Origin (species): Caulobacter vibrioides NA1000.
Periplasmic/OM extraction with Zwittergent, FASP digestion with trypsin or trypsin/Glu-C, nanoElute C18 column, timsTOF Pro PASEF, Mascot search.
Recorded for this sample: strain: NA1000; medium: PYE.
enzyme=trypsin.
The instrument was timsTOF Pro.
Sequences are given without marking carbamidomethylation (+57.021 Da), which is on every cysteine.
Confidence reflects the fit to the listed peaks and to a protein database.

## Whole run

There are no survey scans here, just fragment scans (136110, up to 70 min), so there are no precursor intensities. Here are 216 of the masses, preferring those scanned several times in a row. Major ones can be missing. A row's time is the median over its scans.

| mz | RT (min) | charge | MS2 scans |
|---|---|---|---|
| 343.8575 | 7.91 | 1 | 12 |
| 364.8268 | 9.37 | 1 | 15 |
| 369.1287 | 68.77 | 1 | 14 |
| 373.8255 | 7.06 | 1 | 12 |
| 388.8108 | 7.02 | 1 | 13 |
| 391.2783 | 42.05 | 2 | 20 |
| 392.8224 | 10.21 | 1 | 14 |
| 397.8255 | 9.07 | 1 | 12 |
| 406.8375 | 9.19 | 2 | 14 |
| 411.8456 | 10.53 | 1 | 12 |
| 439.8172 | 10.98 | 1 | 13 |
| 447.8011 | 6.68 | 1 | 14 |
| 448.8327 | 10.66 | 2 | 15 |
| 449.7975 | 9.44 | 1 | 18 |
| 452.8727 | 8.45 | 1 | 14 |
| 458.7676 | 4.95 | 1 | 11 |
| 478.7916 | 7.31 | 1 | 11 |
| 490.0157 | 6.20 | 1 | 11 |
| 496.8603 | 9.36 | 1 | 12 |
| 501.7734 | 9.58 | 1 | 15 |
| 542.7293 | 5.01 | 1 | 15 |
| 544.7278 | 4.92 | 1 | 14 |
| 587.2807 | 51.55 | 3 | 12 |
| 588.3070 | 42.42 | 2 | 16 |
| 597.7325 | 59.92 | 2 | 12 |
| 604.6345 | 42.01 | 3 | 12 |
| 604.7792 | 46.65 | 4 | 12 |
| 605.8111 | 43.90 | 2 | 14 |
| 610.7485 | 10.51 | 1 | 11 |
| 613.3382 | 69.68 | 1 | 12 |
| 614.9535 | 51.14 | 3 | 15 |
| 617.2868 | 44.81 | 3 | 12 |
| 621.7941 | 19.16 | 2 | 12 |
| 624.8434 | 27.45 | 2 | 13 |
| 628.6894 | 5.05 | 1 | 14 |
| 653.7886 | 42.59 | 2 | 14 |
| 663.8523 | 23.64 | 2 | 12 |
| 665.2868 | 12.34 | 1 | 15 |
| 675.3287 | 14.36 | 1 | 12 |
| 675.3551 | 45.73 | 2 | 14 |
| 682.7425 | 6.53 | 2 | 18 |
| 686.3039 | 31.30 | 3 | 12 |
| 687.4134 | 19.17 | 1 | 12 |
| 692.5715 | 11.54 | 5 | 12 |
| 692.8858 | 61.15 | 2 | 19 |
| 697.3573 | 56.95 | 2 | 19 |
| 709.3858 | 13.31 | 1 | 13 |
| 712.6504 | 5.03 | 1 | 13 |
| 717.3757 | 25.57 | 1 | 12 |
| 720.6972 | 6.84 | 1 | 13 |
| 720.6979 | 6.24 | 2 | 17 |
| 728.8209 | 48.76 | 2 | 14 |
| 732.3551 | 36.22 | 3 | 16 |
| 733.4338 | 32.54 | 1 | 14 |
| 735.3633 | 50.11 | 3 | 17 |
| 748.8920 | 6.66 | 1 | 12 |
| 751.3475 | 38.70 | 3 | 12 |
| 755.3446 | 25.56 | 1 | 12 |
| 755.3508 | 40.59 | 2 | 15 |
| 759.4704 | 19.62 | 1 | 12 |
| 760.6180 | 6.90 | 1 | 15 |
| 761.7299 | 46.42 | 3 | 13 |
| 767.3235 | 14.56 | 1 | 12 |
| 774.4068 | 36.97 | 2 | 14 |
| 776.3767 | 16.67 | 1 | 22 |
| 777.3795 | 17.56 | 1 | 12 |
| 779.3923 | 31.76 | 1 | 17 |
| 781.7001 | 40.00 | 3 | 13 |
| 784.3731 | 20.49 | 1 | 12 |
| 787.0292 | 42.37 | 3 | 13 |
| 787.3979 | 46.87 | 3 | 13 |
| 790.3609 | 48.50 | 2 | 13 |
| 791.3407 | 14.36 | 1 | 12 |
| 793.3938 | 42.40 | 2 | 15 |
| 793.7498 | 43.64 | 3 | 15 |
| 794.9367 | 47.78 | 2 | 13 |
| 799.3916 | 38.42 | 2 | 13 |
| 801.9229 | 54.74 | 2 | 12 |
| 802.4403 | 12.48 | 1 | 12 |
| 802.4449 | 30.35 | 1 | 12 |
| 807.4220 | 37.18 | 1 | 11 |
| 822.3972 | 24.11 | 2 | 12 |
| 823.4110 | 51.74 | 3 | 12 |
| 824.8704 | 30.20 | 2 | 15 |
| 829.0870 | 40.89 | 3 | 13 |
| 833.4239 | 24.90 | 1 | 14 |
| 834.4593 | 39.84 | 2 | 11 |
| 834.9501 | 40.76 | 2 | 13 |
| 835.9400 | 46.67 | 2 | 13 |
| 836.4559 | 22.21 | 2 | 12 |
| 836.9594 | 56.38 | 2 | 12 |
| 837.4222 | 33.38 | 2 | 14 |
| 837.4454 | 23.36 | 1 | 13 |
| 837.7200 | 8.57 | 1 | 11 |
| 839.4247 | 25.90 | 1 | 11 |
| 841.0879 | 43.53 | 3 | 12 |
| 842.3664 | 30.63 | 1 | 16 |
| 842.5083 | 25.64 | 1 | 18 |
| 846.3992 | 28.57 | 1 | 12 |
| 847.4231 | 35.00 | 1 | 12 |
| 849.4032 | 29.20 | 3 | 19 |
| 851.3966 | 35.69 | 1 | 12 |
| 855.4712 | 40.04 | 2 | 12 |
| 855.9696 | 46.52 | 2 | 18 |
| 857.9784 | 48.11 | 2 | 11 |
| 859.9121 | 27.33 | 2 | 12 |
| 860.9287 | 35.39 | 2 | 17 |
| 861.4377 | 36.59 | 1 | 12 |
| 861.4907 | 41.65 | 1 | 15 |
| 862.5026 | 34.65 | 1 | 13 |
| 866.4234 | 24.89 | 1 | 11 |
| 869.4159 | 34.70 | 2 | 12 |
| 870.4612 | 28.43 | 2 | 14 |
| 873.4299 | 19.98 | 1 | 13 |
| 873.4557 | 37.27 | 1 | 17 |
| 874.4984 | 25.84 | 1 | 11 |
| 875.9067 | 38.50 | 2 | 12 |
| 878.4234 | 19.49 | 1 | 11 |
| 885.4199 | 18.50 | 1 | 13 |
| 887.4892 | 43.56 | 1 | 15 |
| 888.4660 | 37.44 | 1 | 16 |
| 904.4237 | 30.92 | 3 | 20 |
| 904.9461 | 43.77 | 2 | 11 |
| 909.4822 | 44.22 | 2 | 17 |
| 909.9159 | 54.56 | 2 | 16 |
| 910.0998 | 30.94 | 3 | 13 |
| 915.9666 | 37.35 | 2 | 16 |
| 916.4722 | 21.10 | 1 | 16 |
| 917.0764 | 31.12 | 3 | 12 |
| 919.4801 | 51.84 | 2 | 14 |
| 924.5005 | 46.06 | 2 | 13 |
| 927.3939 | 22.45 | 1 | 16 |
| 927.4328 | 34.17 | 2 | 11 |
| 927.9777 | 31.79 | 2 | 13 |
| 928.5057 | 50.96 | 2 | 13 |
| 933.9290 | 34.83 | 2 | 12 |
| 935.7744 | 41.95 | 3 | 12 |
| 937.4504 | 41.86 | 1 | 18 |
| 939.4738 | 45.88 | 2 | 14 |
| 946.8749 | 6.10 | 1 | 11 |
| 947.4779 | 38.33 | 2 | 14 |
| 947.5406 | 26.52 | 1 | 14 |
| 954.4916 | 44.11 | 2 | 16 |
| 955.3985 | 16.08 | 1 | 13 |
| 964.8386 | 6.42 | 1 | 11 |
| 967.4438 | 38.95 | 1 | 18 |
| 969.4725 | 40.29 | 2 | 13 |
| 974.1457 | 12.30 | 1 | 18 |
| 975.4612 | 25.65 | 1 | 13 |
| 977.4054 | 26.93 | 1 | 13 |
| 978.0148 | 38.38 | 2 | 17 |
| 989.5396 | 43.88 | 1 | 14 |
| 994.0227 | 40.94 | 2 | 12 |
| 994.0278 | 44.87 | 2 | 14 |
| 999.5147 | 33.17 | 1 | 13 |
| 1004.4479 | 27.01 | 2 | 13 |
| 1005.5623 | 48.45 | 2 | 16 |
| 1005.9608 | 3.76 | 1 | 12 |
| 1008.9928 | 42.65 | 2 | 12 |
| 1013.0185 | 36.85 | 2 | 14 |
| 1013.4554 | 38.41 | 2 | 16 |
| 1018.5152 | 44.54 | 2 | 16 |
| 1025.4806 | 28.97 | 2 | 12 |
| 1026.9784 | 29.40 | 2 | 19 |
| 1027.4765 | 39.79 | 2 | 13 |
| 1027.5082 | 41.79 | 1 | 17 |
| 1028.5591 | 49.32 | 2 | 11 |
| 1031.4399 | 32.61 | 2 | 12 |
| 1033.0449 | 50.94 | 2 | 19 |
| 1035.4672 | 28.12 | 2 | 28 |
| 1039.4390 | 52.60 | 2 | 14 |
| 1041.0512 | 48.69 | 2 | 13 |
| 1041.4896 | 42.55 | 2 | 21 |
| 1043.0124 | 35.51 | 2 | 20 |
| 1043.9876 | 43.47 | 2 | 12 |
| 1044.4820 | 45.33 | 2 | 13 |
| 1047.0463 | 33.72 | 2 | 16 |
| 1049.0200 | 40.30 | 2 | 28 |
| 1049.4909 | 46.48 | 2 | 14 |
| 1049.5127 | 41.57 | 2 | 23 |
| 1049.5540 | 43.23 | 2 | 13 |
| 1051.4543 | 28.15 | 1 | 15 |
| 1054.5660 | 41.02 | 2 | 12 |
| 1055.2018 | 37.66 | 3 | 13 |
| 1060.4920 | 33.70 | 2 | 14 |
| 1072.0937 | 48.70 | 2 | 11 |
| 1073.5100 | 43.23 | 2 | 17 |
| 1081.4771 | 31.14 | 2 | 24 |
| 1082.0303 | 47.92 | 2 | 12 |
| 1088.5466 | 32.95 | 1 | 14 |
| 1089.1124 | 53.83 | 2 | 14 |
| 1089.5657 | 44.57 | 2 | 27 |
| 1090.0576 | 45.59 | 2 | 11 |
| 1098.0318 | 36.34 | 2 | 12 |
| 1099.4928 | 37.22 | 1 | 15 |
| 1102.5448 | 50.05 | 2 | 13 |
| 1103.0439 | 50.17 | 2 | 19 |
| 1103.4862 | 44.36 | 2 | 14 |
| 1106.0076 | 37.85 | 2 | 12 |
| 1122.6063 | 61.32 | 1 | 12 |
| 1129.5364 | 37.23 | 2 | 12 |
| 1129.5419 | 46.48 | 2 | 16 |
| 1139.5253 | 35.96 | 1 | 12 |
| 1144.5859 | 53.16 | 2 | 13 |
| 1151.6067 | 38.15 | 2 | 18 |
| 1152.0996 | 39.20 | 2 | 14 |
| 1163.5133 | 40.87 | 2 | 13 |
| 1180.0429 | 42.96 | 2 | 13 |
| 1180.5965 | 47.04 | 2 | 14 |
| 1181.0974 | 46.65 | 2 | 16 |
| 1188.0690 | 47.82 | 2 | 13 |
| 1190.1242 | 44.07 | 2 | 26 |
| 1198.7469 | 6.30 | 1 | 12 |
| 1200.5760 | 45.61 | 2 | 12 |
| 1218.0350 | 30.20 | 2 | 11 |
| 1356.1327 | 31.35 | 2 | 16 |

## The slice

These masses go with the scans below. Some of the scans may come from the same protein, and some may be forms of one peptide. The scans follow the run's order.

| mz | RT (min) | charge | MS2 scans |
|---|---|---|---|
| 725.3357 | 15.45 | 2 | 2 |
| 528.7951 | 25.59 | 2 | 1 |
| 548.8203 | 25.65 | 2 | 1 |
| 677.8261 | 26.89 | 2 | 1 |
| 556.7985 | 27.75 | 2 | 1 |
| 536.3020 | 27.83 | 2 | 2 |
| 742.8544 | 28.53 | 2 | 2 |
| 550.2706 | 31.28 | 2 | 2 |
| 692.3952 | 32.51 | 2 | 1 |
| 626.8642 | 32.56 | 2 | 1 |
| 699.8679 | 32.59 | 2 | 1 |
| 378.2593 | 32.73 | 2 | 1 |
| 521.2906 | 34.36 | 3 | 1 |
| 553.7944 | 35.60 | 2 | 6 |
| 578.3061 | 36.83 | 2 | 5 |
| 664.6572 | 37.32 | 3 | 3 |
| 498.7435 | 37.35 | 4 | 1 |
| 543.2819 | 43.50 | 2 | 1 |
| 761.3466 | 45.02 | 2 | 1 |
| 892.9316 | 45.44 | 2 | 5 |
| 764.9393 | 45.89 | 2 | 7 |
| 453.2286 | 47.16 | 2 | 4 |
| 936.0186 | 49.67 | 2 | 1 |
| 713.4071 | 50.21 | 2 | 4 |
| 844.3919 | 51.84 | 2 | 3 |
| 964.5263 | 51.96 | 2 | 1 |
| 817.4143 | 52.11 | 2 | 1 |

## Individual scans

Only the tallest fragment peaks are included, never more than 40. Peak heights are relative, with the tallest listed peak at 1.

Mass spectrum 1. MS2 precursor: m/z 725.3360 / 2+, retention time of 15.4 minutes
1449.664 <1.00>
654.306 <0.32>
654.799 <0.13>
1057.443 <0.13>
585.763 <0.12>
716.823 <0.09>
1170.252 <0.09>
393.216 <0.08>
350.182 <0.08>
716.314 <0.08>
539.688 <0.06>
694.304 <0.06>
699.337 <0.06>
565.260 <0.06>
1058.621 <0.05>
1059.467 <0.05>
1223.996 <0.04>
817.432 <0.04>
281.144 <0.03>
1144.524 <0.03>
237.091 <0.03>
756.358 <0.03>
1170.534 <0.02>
Peptide matches:
1. AAHLGDEGAANHMR (highly likely, 90%)
From: N-succinylarginine dihydrolase 1 (astB1, Q9AAL4)
Fragment ions: y6 at 699.337 | y7 at 756.358 | y10 at 1057.443 | y11 at 1170.534 | y11^2 at 585.763 | y12^2 at 654.306 | b7 at 694.304 | b12 at 1144.524 | precursor-17^2 at 716.823 | precursor at 1449.664

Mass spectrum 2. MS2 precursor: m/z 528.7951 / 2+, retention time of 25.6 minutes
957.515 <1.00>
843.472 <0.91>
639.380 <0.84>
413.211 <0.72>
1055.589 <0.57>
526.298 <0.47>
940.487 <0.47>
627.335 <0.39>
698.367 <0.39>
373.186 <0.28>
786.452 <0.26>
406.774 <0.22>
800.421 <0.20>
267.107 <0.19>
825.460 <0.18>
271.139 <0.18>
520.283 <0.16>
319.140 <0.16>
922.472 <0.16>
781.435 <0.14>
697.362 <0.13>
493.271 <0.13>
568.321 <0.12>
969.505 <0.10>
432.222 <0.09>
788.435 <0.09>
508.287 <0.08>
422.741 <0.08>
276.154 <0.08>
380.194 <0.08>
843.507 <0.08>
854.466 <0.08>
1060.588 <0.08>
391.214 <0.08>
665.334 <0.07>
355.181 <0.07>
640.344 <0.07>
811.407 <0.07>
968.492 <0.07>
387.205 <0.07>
Peptide matches:
1. VNGFLLHEK (almost certain, 99%)
From: FtsZ-localized protein A (fzlA, A0A0H3CDY2)
Fragment ions: y2 at 276.154 | y3 at 413.211 | y4 at 526.298 | y5 at 639.380 | y6 at 786.452 | y7 at 843.472 | y8 at 957.515 | b3 at 271.139 | b7 at 781.435 | b7^2 at 391.214 | y4-18 at 508.287 | y7-18 at 825.460 | y8-17 at 940.487 | precursor-17^2 at 520.283 | int HE at 267.107 | int NGF at 319.140 | int LHE at 380.194 | int NGFL at 432.222

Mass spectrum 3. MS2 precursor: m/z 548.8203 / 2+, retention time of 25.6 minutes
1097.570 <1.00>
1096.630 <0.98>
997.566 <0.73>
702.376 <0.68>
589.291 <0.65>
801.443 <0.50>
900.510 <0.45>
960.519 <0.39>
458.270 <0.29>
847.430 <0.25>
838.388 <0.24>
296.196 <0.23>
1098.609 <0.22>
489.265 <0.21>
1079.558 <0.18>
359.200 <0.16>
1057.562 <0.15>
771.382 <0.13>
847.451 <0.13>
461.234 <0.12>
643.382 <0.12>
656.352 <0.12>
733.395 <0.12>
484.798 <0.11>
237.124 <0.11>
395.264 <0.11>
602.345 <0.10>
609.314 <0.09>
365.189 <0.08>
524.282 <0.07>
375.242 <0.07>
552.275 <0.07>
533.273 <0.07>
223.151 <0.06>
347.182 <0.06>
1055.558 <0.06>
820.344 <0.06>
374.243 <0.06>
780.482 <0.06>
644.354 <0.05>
Peptide matches:
1. VPVVIGAGGAEK (almost certain, 99%)
From: Malate dehydrogenase (mdh, B8GVT2)
Fragment ions: y5 at 461.234 | y7 at 589.291 | y8 at 702.376 | y9 at 801.443 | y10 at 900.510 | y11 at 997.566 | b3 at 296.196 | b4 at 395.264 | precursor at 1096.630

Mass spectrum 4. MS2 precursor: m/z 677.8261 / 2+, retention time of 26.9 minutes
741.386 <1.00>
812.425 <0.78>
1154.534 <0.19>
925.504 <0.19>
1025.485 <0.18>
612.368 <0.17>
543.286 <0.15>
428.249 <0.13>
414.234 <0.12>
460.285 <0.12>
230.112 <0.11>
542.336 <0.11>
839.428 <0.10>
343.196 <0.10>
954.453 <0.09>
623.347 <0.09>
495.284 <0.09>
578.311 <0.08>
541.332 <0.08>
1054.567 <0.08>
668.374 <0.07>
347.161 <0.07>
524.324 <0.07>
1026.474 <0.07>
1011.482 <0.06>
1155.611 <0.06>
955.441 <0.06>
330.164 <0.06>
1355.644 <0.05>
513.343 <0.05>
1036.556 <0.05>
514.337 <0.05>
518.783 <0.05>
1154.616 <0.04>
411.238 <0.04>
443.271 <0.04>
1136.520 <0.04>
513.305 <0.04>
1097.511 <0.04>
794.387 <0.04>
Peptide matches:
1. SLEADDTYATLR (almost certain, 99%)
From: N-succinylarginine dihydrolase 1 (astB1, Q9AAL4)
Fragment ions: y4 at 460.285 | y5 at 623.347 | y7 at 839.428 | y8 at 954.453 | y9 at 1025.485 | y10 at 1154.534 | b3 at 330.164 | y10-18 at 1136.520

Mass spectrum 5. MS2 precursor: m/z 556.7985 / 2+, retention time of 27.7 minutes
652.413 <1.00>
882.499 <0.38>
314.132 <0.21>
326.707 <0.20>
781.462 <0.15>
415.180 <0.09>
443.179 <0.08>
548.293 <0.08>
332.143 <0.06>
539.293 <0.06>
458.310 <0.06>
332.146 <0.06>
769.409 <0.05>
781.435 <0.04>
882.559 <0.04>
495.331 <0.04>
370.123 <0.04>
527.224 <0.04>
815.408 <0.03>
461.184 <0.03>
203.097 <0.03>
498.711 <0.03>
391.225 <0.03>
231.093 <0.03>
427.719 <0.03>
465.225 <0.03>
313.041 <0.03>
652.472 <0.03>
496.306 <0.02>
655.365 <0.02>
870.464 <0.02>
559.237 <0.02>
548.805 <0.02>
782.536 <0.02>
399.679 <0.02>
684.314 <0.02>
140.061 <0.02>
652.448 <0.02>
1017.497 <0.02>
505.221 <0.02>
Peptide matches:
1. TETEPPLLGR (more likely than not, 80%)
2. anything else (less likely, 20%)
From: FtsZ-localized protein A (fzlA, A0A0H3CDY2), if the peptide is right
Fragment ions: y4 at 458.310 | y6 at 652.413 | y6^2 at 326.707 | y7 at 781.462 | y7^2 at 391.225 | y8 at 882.499 | b3 at 332.146 | b4 at 461.184 | b3-18 at 314.132 | b4-18 at 443.179 | precursor-17^2 at 548.293

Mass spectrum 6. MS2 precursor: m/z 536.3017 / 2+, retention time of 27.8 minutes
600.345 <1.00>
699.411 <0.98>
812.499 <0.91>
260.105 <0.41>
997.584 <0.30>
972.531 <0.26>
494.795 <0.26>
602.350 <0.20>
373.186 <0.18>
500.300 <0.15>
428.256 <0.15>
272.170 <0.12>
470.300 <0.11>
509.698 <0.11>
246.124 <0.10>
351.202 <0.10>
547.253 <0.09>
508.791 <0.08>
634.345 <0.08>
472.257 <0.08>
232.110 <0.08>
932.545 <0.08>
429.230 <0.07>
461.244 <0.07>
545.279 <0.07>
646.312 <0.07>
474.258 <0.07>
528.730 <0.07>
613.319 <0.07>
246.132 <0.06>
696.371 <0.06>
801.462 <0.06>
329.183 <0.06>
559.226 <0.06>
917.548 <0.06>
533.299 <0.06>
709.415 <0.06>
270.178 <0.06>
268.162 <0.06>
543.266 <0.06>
Peptide matches:
1. VCIVTAGVPR (almost certain, 99%)
From: Malate dehydrogenase (mdh, B8GVT2)
Fragment ions: y2 at 272.170 | y4 at 428.256 | y6 at 600.345 | y7 at 699.411 | y8 at 812.499 | y9 at 972.531 | b2 at 260.105 | b3 at 373.186 | b4 at 472.257 | a2 at 232.110 | int VTAG at 329.183

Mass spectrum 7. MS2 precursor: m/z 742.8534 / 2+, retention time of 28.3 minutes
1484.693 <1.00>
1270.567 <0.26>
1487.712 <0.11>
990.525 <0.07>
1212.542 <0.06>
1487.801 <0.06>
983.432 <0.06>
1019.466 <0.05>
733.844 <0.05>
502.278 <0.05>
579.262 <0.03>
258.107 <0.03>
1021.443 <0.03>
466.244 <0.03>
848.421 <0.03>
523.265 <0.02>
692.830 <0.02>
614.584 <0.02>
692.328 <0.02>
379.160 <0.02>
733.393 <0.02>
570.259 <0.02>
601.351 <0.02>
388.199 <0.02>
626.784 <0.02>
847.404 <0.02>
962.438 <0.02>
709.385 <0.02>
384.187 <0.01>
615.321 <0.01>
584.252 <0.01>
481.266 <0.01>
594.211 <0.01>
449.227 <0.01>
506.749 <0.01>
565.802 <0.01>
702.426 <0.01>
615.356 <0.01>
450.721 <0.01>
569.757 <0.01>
Peptide matches:
1. TLGGHGDDMVPMVR (almost certain, 99%)
From: Malate dehydrogenase (mdh, B8GVT2)
Fragment ions: y4 at 502.278 | y5 at 601.351 | y7 at 847.404 | y8 at 962.438 | y9 at 1019.466 | y12 at 1270.567 | y13^2 at 692.328 | b5 at 466.244 | b6 at 523.265 | b10 at 983.432 | y3-17 at 388.199 | y10-18^2 at 569.757 | y10-17^2 at 570.259 | y12-18^2 at 626.784 | precursor-18^2 at 733.844 | precursor at 1484.693 | y13^2 iso1 at 692.830

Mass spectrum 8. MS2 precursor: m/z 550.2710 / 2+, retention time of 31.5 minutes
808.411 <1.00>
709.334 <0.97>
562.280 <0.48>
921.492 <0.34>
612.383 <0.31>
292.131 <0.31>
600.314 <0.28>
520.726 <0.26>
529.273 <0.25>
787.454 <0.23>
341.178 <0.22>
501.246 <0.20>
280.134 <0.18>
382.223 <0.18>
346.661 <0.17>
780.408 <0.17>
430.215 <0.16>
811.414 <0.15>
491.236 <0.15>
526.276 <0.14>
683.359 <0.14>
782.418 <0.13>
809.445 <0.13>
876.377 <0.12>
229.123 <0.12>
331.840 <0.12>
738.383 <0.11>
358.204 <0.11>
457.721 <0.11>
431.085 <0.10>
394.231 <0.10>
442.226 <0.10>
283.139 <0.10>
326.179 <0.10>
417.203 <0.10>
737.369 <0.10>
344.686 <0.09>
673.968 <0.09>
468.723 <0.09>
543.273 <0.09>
Peptide matches:
1. AHAPNAFVIC (almost certain, 99%)
From: Malate dehydrogenase (mdh, B8GVT2)
Fragment ions: y2 at 292.131 | b5 at 491.236 | b6 at 562.280 | b7 at 709.334 | b8 at 808.411 | b9 at 921.492 | b7-17^2 at 346.661 | int APN at 283.139 | int PNAFV at 529.273

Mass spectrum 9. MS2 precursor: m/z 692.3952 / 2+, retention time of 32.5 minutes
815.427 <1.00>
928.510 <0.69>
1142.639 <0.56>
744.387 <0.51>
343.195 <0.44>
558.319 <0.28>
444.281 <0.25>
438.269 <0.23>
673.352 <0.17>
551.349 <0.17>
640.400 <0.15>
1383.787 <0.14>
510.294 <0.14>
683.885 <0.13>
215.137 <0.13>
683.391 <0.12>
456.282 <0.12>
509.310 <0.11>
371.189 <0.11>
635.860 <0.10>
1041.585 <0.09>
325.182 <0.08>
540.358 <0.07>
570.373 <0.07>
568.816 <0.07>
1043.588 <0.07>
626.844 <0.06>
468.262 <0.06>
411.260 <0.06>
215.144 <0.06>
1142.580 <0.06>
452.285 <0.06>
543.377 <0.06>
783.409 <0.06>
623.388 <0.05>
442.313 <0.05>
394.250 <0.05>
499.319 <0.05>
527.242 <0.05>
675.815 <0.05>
Peptide matches:
1. IQTILAADNPVTK (almost certain, 99%)
From: N-succinylarginine dihydrolase 1 (astB1, Q9AAL4)
Fragment ions: y4 at 444.281 | y5 at 558.319 | y6 at 673.352 | y7 at 744.387 | y8 at 815.427 | y9 at 928.510 | y10 at 1041.585 | y11 at 1142.639 | y12^2 at 635.860 | b3 at 343.195 | b4 at 456.282 | b6 at 640.400 | y12-18^2 at 626.844 | b3-18 at 325.182 | b4-18 at 438.269 | b5-18 at 551.349 | precursor-18^2 at 683.391 | precursor-17^2 at 683.885 | precursor at 1383.787 | int TI at 215.137

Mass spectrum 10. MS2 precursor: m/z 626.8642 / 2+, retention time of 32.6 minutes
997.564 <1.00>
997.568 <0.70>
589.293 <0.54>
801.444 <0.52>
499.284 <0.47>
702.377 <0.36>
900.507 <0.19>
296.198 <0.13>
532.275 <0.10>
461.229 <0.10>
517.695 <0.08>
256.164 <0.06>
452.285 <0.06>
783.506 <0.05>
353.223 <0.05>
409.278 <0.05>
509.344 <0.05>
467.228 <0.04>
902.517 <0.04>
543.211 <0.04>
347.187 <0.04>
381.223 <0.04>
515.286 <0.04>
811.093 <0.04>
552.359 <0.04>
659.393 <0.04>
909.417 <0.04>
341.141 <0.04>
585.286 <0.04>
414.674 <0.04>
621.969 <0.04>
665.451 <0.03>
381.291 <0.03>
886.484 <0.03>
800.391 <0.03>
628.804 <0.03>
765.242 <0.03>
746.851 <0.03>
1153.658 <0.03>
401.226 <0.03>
Relative to scan 3, this peptide measures about 156.09 Da heavier. Recurring here: that scan's y5, y7, y8, y9, y10 and y11. Shifted by that mass: that scan's b3 to 452.285 (b5 here).
Peptide matches:
1. VGVPVVIGAGGAEK (almost certain, 99%)
From: Malate dehydrogenase (mdh, B8GVT2)
Fragment ions: y3 at 347.187 | y5 at 461.229 | y6 at 532.275 | y7 at 589.293 | y8 at 702.377 | y9 at 801.444 | y9^2 at 401.226 | y10 at 900.507 | y11 at 997.568 | y11^2 at 499.284 | y13 at 1153.658 | b3 at 256.164 | b4 at 353.223 | b5 at 452.285 | int VPV at 296.198 | int PVVI at 409.278

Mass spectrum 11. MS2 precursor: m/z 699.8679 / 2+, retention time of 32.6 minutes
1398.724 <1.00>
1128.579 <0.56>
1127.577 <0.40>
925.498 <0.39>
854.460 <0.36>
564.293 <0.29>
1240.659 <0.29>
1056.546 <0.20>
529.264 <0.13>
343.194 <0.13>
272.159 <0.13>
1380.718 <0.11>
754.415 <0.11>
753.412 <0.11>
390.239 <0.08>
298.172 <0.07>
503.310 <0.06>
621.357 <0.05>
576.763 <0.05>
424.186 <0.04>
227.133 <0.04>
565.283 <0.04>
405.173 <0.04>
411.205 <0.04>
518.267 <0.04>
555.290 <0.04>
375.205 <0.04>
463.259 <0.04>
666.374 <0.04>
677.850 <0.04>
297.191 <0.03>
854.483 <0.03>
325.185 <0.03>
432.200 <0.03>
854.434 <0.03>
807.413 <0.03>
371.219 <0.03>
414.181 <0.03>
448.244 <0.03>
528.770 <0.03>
Peptide matches:
1. SAIAMATSYLKDK (almost certain, 99%)
From: Malate dehydrogenase (mdh, B8GVT2)
Fragment ions: y3 at 390.239 | y4 at 503.310 | y5 at 666.374 | y6 at 753.412 | y7 at 854.460 | y8 at 925.498 | y8^2 at 463.259 | y9 at 1056.546 | y9^2 at 528.770 | y10 at 1127.577 | y10^2 at 564.293 | y11 at 1240.659 | b3 at 272.159 | b4 at 343.194 | y10-18^2 at 555.290 | b4-18 at 325.185 | precursor at 1398.724

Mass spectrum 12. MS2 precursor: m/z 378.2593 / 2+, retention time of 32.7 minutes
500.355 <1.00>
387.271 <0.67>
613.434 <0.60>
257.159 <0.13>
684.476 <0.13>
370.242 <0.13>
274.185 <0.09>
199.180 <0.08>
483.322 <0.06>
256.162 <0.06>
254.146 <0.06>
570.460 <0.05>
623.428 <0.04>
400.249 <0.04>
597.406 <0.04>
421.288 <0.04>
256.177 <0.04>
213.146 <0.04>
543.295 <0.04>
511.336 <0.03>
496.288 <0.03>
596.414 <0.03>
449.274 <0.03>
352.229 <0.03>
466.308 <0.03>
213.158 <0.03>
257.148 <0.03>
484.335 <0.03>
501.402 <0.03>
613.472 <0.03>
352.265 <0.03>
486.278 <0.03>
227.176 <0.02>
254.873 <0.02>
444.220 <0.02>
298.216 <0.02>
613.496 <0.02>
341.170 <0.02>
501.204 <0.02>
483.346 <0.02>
Peptide matches:
1. AALLIVR (almost certain, 99%)
From: Glutathione S-transferase (CCNA_00146, A0A0H3C3W1)
Fragment ions: y2 at 274.185 | y3 at 387.271 | y4 at 500.355 | y5 at 613.434 | y6 at 684.476 | b3 at 256.162 | y2-18 at 256.177 | y2-17 at 257.159 | y3-17 at 370.242 | y4-17 at 483.322 | y5-17 at 596.414 | int LL-28 at 199.180 | int IV at 213.158 | int LL at 227.176

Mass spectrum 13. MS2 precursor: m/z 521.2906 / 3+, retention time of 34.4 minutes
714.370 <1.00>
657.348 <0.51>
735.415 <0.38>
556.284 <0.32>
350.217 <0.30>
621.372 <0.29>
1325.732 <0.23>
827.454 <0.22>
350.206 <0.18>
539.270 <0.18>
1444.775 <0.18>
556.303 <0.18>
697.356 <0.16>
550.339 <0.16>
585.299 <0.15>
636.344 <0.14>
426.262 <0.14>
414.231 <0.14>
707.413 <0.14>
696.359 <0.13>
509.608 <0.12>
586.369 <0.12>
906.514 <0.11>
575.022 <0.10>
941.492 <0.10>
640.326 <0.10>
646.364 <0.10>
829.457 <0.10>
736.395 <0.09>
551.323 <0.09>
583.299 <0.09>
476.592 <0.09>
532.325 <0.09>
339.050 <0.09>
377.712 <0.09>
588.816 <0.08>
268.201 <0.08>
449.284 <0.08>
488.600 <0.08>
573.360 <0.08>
Peptide matches:
1. VHLVTANLGTMLHR (almost certain, 99%)
From: N-succinylarginine dihydrolase 1 (astB1, Q9AAL4)
Fragment ions: y4 at 556.303 | y5 at 657.348 | y6 at 714.370 | y7 at 827.454 | y7^2 at 414.231 | y8 at 941.492 | y12 at 1325.732 | b3 at 350.217 | b4 at 449.284 | b5 at 550.339 | b6 at 621.372 | b7 at 735.415 | y4-17 at 539.270 | y5-17 at 640.326 | y6-18 at 696.359 | y13-18 at 1444.775 | b5-18 at 532.325

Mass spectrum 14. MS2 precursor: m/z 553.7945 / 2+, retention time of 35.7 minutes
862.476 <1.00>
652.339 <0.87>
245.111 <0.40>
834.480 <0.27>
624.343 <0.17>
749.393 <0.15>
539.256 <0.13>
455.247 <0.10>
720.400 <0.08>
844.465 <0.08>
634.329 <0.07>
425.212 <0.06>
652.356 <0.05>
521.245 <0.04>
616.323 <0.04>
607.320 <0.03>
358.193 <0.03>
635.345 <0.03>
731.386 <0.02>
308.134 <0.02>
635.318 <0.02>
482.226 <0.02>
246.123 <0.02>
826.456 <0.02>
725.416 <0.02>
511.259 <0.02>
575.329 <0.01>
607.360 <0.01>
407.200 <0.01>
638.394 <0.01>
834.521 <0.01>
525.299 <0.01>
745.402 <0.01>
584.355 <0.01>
Peptide matches:
1. HSTVGGLPLPE (almost certain, 99%)
From: Malate dehydrogenase (mdh, B8GVT2)
Fragment ions: y2 at 245.111 | y3 at 358.193 | y4 at 455.247 | b4 at 425.212 | b5 at 482.226 | b6 at 539.256 | b7 at 652.339 | b8 at 749.393 | b9 at 862.476 | b3-18 at 308.134 | b4-18 at 407.200 | b6-18 at 521.245 | b7-18 at 634.329 | b8-18 at 731.386 | b9-18 at 844.465 | a6 at 511.259 | a7 at 624.343 | a9 at 834.480

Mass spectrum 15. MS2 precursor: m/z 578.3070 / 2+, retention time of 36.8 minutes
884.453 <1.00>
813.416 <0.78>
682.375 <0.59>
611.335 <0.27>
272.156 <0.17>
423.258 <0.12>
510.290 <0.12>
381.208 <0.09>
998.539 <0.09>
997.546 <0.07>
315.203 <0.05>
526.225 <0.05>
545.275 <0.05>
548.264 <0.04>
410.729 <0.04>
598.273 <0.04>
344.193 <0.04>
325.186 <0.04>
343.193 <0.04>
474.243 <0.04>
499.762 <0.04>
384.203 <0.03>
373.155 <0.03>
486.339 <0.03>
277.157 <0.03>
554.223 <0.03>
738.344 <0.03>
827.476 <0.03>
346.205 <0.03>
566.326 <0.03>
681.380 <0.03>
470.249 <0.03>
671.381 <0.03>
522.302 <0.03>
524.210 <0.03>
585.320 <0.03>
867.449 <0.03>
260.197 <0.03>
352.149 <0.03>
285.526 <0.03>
Against scan 11, this peptide measures about 243.12 Da lighter. The peaks in common include scan 11's b3 and b4. Moved by the same mass: that scan's y5 to 423.258 (y3 here), y6 to 510.290 (y4 here), y7 to 611.335 (y5 here), y8 to 682.375 (y6 here), y9 to 813.416 (y7 here).
Peptide matches:
1. SAIAMATSYLK (almost certain, 99%)
From: Malate dehydrogenase (mdh, B8GVT2)
Fragment ions: y2 at 260.197 | y3 at 423.258 | y4 at 510.290 | y5 at 611.335 | y6 at 682.375 | y7 at 813.416 | y8 at 884.453 | y9 at 997.546 | b3 at 272.156 | b4 at 343.193 | b5 at 474.243 | b6 at 545.275 | b4-18 at 325.186 | a4 at 315.203 | int TSY at 352.149

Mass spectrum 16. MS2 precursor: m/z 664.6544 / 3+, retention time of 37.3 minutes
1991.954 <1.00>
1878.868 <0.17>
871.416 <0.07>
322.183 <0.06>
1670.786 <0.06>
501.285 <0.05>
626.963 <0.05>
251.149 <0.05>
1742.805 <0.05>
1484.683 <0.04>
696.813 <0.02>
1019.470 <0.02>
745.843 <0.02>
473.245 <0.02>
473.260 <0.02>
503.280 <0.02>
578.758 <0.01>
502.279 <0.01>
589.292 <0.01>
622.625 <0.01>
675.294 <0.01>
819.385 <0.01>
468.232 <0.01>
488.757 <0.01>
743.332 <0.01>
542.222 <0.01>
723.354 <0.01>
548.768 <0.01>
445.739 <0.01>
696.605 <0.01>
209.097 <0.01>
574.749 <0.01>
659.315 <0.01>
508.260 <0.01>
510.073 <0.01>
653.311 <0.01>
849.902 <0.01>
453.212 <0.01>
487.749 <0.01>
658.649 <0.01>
Peptide matches:
1. IHAWTLGGHGDDMVPMVR (highly likely, 90%)
From: Malate dehydrogenase (mdh, B8GVT2)
Fragment ions: y4 at 502.279 | y9 at 1019.470 | y10^2 at 578.758 | y14 at 1484.683 | y15 at 1670.786 | y16^2 at 871.416 | y17 at 1878.868 | y17^3 at 626.963 | b2 at 251.149 | b3 at 322.183 | b4 at 508.260 | b14^2 at 745.843 | precursor-18^3 at 658.649 | precursor at 1991.954

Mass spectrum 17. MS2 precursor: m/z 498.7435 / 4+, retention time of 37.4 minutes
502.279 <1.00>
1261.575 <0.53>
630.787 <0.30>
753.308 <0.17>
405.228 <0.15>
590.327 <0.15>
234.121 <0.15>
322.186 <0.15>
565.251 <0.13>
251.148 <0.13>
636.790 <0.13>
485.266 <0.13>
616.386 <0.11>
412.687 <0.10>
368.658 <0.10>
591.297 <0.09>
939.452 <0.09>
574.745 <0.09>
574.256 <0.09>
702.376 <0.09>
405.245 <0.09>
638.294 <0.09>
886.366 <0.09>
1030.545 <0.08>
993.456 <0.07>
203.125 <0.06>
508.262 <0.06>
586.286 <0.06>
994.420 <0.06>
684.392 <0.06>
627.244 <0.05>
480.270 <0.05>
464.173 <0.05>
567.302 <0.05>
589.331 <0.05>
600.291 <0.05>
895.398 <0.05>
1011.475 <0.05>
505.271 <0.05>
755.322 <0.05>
The same neutral mass as scan 16, in a different charge state and at about the same time. Shared peaks include scan 16's b2, b3, b4 and y4.
Peptide matches:
1. IHAWTLGGHGDDMVPMVR (highly likely, 90%)
From: Malate dehydrogenase (mdh, B8GVT2)
Fragment ions: y3 at 405.228 | y4 at 502.279 | b2 at 251.148 | b3 at 322.186 | b4 at 508.262 | b12^2 at 630.787 | b5-18 at 591.297 | a4 at 480.270

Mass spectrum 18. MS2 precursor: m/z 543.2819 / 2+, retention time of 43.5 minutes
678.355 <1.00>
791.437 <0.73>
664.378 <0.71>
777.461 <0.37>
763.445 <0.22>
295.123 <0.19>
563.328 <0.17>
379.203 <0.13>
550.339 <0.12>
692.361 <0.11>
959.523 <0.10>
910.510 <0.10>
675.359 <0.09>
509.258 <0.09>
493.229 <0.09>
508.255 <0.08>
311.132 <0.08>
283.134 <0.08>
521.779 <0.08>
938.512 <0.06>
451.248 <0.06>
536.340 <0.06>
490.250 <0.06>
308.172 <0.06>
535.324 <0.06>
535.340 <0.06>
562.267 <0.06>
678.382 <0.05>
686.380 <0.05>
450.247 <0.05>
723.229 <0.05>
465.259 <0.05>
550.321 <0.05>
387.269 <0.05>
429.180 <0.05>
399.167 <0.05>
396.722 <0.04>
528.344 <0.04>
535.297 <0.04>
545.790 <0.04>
Peptide matches:
1. AVHAALDLFE (almost certain, 99%)
From: Glutathione S-transferase (CCNA_00146, A0A0H3C3W1)
Fragment ions: b3 at 308.172 | b4 at 379.203 | b5 at 450.247 | b6 at 563.328 | b7 at 678.355 | b8 at 791.437 | b9 at 938.512 | a8 at 763.445 | a9 at 910.510

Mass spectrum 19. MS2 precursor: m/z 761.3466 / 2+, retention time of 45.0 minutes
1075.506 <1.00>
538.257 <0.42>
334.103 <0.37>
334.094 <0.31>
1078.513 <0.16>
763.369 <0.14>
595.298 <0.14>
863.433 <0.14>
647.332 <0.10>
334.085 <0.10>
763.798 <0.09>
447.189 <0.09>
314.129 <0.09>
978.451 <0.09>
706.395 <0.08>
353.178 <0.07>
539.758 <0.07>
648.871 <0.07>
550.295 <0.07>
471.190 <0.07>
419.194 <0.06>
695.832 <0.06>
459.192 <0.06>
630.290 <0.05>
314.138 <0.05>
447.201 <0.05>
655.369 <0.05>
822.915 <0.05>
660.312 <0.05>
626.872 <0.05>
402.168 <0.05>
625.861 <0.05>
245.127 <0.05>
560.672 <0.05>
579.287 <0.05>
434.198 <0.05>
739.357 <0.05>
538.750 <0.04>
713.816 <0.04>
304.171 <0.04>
Peptide matches:
1. SDMLPDTPDFLDR (almost certain, 99%)
From: Glycosyltransferase hfsG (hfsG, A0A0H3C998)
Fragment ions: y4 at 550.295 | y7 at 863.433 | y8 at 978.451 | y9 at 1075.506 | y9^2 at 538.257 | y11^2 at 660.312 | b3 at 334.103 | b4 at 447.189 | a4 at 419.194

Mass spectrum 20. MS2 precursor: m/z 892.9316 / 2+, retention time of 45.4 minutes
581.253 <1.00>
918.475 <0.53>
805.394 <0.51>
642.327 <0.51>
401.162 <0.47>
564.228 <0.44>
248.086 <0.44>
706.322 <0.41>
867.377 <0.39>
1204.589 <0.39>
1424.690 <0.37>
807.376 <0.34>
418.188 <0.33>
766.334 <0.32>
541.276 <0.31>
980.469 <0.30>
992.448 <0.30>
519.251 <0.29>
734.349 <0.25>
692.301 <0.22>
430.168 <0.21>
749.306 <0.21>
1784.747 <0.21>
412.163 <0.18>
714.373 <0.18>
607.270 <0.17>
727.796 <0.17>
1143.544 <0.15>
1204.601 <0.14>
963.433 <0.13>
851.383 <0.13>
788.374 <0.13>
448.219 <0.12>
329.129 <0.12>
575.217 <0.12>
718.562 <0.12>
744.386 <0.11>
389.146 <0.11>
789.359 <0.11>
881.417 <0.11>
Peptide matches:
1. VLPCATYLTGQYGLND (almost certain, 99%)
From: Malate dehydrogenase (mdh, B8GVT2)
Fragment ions: y2 at 248.086 | y4 at 418.188 | y5 at 581.253 | y7 at 766.334 | y8 at 867.377 | y9 at 980.469 | y10 at 1143.544 | b5 at 541.276 | b6 at 642.327 | b7 at 805.394 | b8 at 918.475 | b11 at 1204.601 | b13 at 1424.690 | y4-17 at 401.162 | y5-17 at 564.228 | y6-17 at 692.301 | y7-17 at 749.306 | y9-17 at 963.433 | int PCA at 329.129 | int YGLN at 448.219 | int PCATYL at 706.322

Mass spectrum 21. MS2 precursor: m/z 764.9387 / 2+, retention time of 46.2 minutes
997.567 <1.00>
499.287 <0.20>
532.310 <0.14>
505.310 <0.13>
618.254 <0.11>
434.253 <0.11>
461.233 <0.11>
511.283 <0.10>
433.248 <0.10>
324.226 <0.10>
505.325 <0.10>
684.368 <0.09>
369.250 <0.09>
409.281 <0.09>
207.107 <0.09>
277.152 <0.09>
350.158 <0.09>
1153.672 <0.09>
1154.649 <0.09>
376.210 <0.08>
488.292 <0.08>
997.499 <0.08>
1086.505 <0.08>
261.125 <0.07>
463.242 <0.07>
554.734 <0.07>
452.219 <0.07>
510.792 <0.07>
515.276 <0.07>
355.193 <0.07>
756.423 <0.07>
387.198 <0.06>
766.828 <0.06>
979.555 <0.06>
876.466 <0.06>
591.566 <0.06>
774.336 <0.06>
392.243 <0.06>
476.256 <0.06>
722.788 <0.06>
Relative to scan 10, the neutral mass is about 276.15 Da heavier. The peaks in common include scan 10's y5, y11, y11^2 and y13. Shifted by that mass: that scan's b3 to 532.310 (b5 here).
Peptide matches:
1. LYVGVPVVIGAGGAEK (highly likely, 85%)
2. anything else (less likely, 15%)
From: Malate dehydrogenase (mdh, B8GVT2)
Fragment ions: y5 at 461.233 | y11 at 997.567 | y11^2 at 499.287 | y13 at 1153.672 | b2 at 277.152 | b4 at 433.248 | b5 at 532.310 | y8-18 at 684.368 | y11-18 at 979.555 | precursor-17^2 at 756.423 | int VVIG at 369.250 | int PVVI at 409.281

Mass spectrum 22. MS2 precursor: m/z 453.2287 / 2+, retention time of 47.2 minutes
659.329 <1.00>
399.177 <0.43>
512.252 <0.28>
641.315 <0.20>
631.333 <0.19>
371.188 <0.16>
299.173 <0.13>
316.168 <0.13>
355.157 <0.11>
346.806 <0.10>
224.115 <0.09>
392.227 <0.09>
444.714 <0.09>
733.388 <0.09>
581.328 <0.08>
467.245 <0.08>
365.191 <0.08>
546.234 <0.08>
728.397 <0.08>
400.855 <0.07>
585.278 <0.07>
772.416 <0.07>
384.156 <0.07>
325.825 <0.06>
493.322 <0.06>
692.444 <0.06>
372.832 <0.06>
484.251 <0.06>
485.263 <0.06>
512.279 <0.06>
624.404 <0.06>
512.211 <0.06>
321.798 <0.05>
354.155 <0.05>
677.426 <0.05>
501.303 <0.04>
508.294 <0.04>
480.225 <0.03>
Peptide matches:
1. GGHFLFLD (highly likely, 90%)
From: Glycosyltransferase hfsG (hfsG, A0A0H3C998)
Fragment ions: b4 at 399.177 | b5 at 512.252 | b6 at 659.329 | b7 at 772.416 | b6-18 at 641.315 | a3 at 224.115 | a6 at 631.333 | precursor-17^2 at 444.714

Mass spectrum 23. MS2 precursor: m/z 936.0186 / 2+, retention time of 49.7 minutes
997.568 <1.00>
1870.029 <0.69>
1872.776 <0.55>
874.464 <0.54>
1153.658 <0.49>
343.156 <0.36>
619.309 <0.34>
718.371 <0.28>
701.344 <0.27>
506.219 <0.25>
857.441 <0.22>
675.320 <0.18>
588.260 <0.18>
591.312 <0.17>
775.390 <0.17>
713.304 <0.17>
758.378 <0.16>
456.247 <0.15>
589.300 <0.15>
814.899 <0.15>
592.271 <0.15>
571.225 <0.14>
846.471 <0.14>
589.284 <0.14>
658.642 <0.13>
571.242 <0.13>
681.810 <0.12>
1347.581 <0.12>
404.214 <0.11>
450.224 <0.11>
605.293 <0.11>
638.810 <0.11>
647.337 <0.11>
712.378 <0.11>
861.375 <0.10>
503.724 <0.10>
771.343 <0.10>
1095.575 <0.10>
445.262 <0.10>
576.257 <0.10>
Against scan 21, the neutral mass is about 342.16 Da heavier. The peaks in common include that scan's y11 and y13. Moved by the same mass: that scan's b2 to 619.309 (b5 here), b4 to 775.390 (b7 here), b5 to 874.464 (b8 here).
Peptide matches:
1. LNDLYVGVPVVIGAGGAEK (highly likely, 90%)
From: Malate dehydrogenase (mdh, B8GVT2)
Fragment ions: y4 at 404.214 | y7 at 589.300 | y11 at 997.568 | y13 at 1153.658 | b3 at 343.156 | b4 at 456.247 | b5 at 619.309 | b6 at 718.371 | b7 at 775.390 | b8 at 874.464 | b6-17 at 701.344 | b7-17 at 758.378 | b8-17 at 857.441 | a5 at 591.312 | a8 at 846.471

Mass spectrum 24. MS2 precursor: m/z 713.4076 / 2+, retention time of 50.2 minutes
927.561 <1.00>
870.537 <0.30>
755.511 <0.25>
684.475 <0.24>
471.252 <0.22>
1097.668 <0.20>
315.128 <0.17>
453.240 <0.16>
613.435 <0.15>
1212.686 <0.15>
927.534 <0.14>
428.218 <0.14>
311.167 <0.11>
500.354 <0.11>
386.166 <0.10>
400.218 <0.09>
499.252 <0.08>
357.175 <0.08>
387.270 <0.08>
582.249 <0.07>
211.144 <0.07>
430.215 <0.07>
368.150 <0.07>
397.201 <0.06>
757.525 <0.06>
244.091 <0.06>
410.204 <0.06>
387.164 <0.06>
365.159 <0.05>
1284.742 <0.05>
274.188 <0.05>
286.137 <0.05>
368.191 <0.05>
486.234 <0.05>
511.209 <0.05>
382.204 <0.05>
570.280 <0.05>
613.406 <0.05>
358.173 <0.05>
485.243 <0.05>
Relative to scan 12, the neutral mass is about 670.30 Da heavier. Recurring here: that scan's y2, y3, y4, y5 and y6.
Peptide matches:
1. AAADGLGDAALLIVR (almost certain, 99%)
From: Glutathione S-transferase (CCNA_00146, A0A0H3C3W1)
Fragment ions: y2 at 274.188 | y3 at 387.270 | y4 at 500.354 | y5 at 613.435 | y6 at 684.475 | y7 at 755.511 | y8 at 870.537 | y9 at 927.561 | y11 at 1097.668 | y12 at 1212.686 | b5 at 386.166 | b6 at 499.252 | a5 at 358.173 | a6 at 471.252 | int ADG at 244.091 | int DGL at 286.137 | int AADG at 315.128 | int ADGL at 357.175

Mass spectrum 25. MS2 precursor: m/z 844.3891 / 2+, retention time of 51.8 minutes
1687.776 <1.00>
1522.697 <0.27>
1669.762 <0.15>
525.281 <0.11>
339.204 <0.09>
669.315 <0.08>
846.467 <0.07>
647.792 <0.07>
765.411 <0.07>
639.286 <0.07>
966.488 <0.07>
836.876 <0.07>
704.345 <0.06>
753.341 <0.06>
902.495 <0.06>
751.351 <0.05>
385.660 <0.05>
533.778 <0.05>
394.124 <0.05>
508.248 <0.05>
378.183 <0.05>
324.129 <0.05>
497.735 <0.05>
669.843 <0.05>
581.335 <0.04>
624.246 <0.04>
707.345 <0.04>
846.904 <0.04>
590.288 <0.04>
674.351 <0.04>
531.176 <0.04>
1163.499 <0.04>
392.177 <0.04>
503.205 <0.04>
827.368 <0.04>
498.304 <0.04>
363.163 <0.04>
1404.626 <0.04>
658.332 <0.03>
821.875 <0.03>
Peptide matches:
1. WPGLAPAAHYDDLDF (almost certain, 99%)
From: FtsZ-localized protein A (fzlA, A0A0H3CDY2)
Fragment ions: y5 at 624.246 | y10 at 1163.499 | y13 at 1404.626 | y14^2 at 751.351 | b5 at 525.281 | b11^2 at 590.288 | b12^2 at 647.792 | b13^2 at 704.345 | b14 at 1522.697 | precursor at 1687.776 | int PGLA at 339.204 | int YDD at 394.124

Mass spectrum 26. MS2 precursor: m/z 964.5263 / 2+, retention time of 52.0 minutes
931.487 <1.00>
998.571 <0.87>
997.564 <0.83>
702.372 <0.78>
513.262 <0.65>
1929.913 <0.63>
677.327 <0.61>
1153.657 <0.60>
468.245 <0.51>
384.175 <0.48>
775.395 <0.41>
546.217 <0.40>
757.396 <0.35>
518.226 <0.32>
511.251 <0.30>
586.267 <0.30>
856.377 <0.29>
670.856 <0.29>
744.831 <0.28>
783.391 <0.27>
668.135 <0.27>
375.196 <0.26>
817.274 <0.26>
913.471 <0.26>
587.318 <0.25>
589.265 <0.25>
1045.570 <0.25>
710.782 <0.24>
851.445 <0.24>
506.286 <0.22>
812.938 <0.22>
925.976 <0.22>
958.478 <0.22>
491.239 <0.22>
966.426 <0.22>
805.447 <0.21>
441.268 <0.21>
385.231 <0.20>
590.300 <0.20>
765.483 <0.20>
Against scan 23, the neutral mass is about 57.02 Da heavier. The peaks in common include that scan's y11 and y13. Moved by the same mass: that scan's b4 to 513.262 (b5 here), b6 to 775.395 (b7 here), b8 to 931.487 (b9 here).
Peptide matches:
1. GLNDLYVGVPVVIGAGGAEK (about even, 60%)
2. anything else (about even, 40%)
From: Malate dehydrogenase (mdh, B8GVT2), if the peptide is right
Fragment ions: y8 at 702.372 | y11 at 997.564 | y13 at 1153.657 | b5 at 513.262 | b7 at 775.395 | b9 at 931.487 | b7-18 at 757.396 | b9-18 at 913.471 | y11 iso1 at 998.571

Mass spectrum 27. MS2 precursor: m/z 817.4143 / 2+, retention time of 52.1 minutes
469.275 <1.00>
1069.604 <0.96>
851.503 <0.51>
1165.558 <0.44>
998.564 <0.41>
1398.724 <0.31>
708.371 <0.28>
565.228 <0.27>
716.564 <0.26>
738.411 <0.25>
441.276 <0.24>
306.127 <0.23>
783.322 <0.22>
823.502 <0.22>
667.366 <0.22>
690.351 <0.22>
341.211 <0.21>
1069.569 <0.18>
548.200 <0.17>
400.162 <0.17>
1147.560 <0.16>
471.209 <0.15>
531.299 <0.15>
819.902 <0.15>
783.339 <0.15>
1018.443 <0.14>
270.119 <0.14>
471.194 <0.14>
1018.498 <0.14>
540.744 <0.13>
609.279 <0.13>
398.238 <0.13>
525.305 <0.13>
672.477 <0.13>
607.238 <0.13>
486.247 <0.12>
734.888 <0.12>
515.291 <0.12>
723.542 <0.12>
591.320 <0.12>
Peptide matches:
1. LAGVQPTALFAMQSAE (highly likely, 90%)
From: N-succinylarginine dihydrolase 1 (astB1, Q9AAL4)
Fragment ions: y3 at 306.127 | y5 at 565.228 | y7 at 783.339 | y11 at 1165.558 | b5 at 469.275 | b7 at 667.366 | b8 at 738.411 | b9 at 851.503 | b10 at 998.564 | b11 at 1069.604 | y5-17 at 548.200 | y11-18 at 1147.560 | b14-17 at 1398.724 | a9 at 823.502

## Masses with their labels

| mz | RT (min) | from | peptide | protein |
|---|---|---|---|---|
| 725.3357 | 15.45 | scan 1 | AAHLGDEGAANHMR | astB1 |
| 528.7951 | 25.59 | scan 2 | VNGFLLHEK | fzlA |
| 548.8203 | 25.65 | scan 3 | VPVVIGAGGAEK | mdh |
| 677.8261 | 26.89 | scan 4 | SLEADDTYATLR | astB1 |
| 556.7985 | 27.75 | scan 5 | TETEPPLLGR (uncertain) | fzlA, if the peptide is right |
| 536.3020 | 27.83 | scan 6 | VCIVTAGVPR | mdh |
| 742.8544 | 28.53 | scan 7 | TLGGHGDDMVPMVR | mdh |
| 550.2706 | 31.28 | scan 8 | AHAPNAFVIC | mdh |
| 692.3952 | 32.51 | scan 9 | IQTILAADNPVTK | astB1 |
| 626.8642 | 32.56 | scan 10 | VGVPVVIGAGGAEK | mdh |
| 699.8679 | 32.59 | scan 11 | SAIAMATSYLKDK | mdh |
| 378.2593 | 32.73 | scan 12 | AALLIVR | Glutathione S-transferase (A0A0H3C3W1) |
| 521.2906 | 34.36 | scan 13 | VHLVTANLGTMLHR | astB1 |
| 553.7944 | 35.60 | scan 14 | HSTVGGLPLPE | mdh |
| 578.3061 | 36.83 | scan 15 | SAIAMATSYLK | mdh |
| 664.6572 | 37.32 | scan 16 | IHAWTLGGHGDDMVPMVR | mdh |
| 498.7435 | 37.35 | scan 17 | IHAWTLGGHGDDMVPMVR | mdh |
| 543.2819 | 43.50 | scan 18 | AVHAALDLFE | Glutathione S-transferase (A0A0H3C3W1) |
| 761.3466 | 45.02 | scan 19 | SDMLPDTPDFLDR | hfsG |
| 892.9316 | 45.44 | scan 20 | VLPCATYLTGQYGLND | mdh |
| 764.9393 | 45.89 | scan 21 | LYVGVPVVIGAGGAEK | mdh |
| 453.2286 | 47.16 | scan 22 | GGHFLFLD | hfsG |
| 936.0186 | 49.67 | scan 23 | LNDLYVGVPVVIGAGGAEK | mdh |
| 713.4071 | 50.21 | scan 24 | AAADGLGDAALLIVR | Glutathione S-transferase (A0A0H3C3W1) |
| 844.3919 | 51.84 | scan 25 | WPGLAPAAHYDDLDF | fzlA |
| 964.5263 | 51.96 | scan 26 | GLNDLYVGVPVVIGAGGAEK (uncertain) | mdh, if the peptide is right |
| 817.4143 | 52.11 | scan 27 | LAGVQPTALFAMQSAE | astB1 |

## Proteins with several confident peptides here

- Scans 1, 4, 9, 13 and 27: 5 peptides of N-succinylarginine dihydrolase 1 (astB1, Q9AAL4). These scans cover residues 124-149, 166-179, 217-232 and 325-337 of its 426 residues.
- Scans 2 and 25: 2 peptides of FtsZ-localized protein A (fzlA, A0A0H3CDY2). These scans cover residues 112-120 and 214-228 of its 228 residues. Scan 5 may belong here too.
- Scans 3, 6, 7, 8, 10, 11, 14, 15, 16, 17, 20, 21 and 23: 12 peptides of Malate dehydrogenase (mdh, B8GVT2). These scans cover residues 74-83, 109-118, 168-196, 238-250 and 253-284 of its 320 residues. Scan 26 may belong here too.
- Scans 12, 18 and 24: 3 peptides of Glutathione S-transferase (CCNA_00146, A0A0H3C3W1). These scans cover residues 95-109 and 129-138 of its 197 residues.
- Scans 19 and 22: 2 peptides of Glycosyltransferase hfsG (hfsG, A0A0H3C998). These scans cover residues 100-120 of its 309 residues.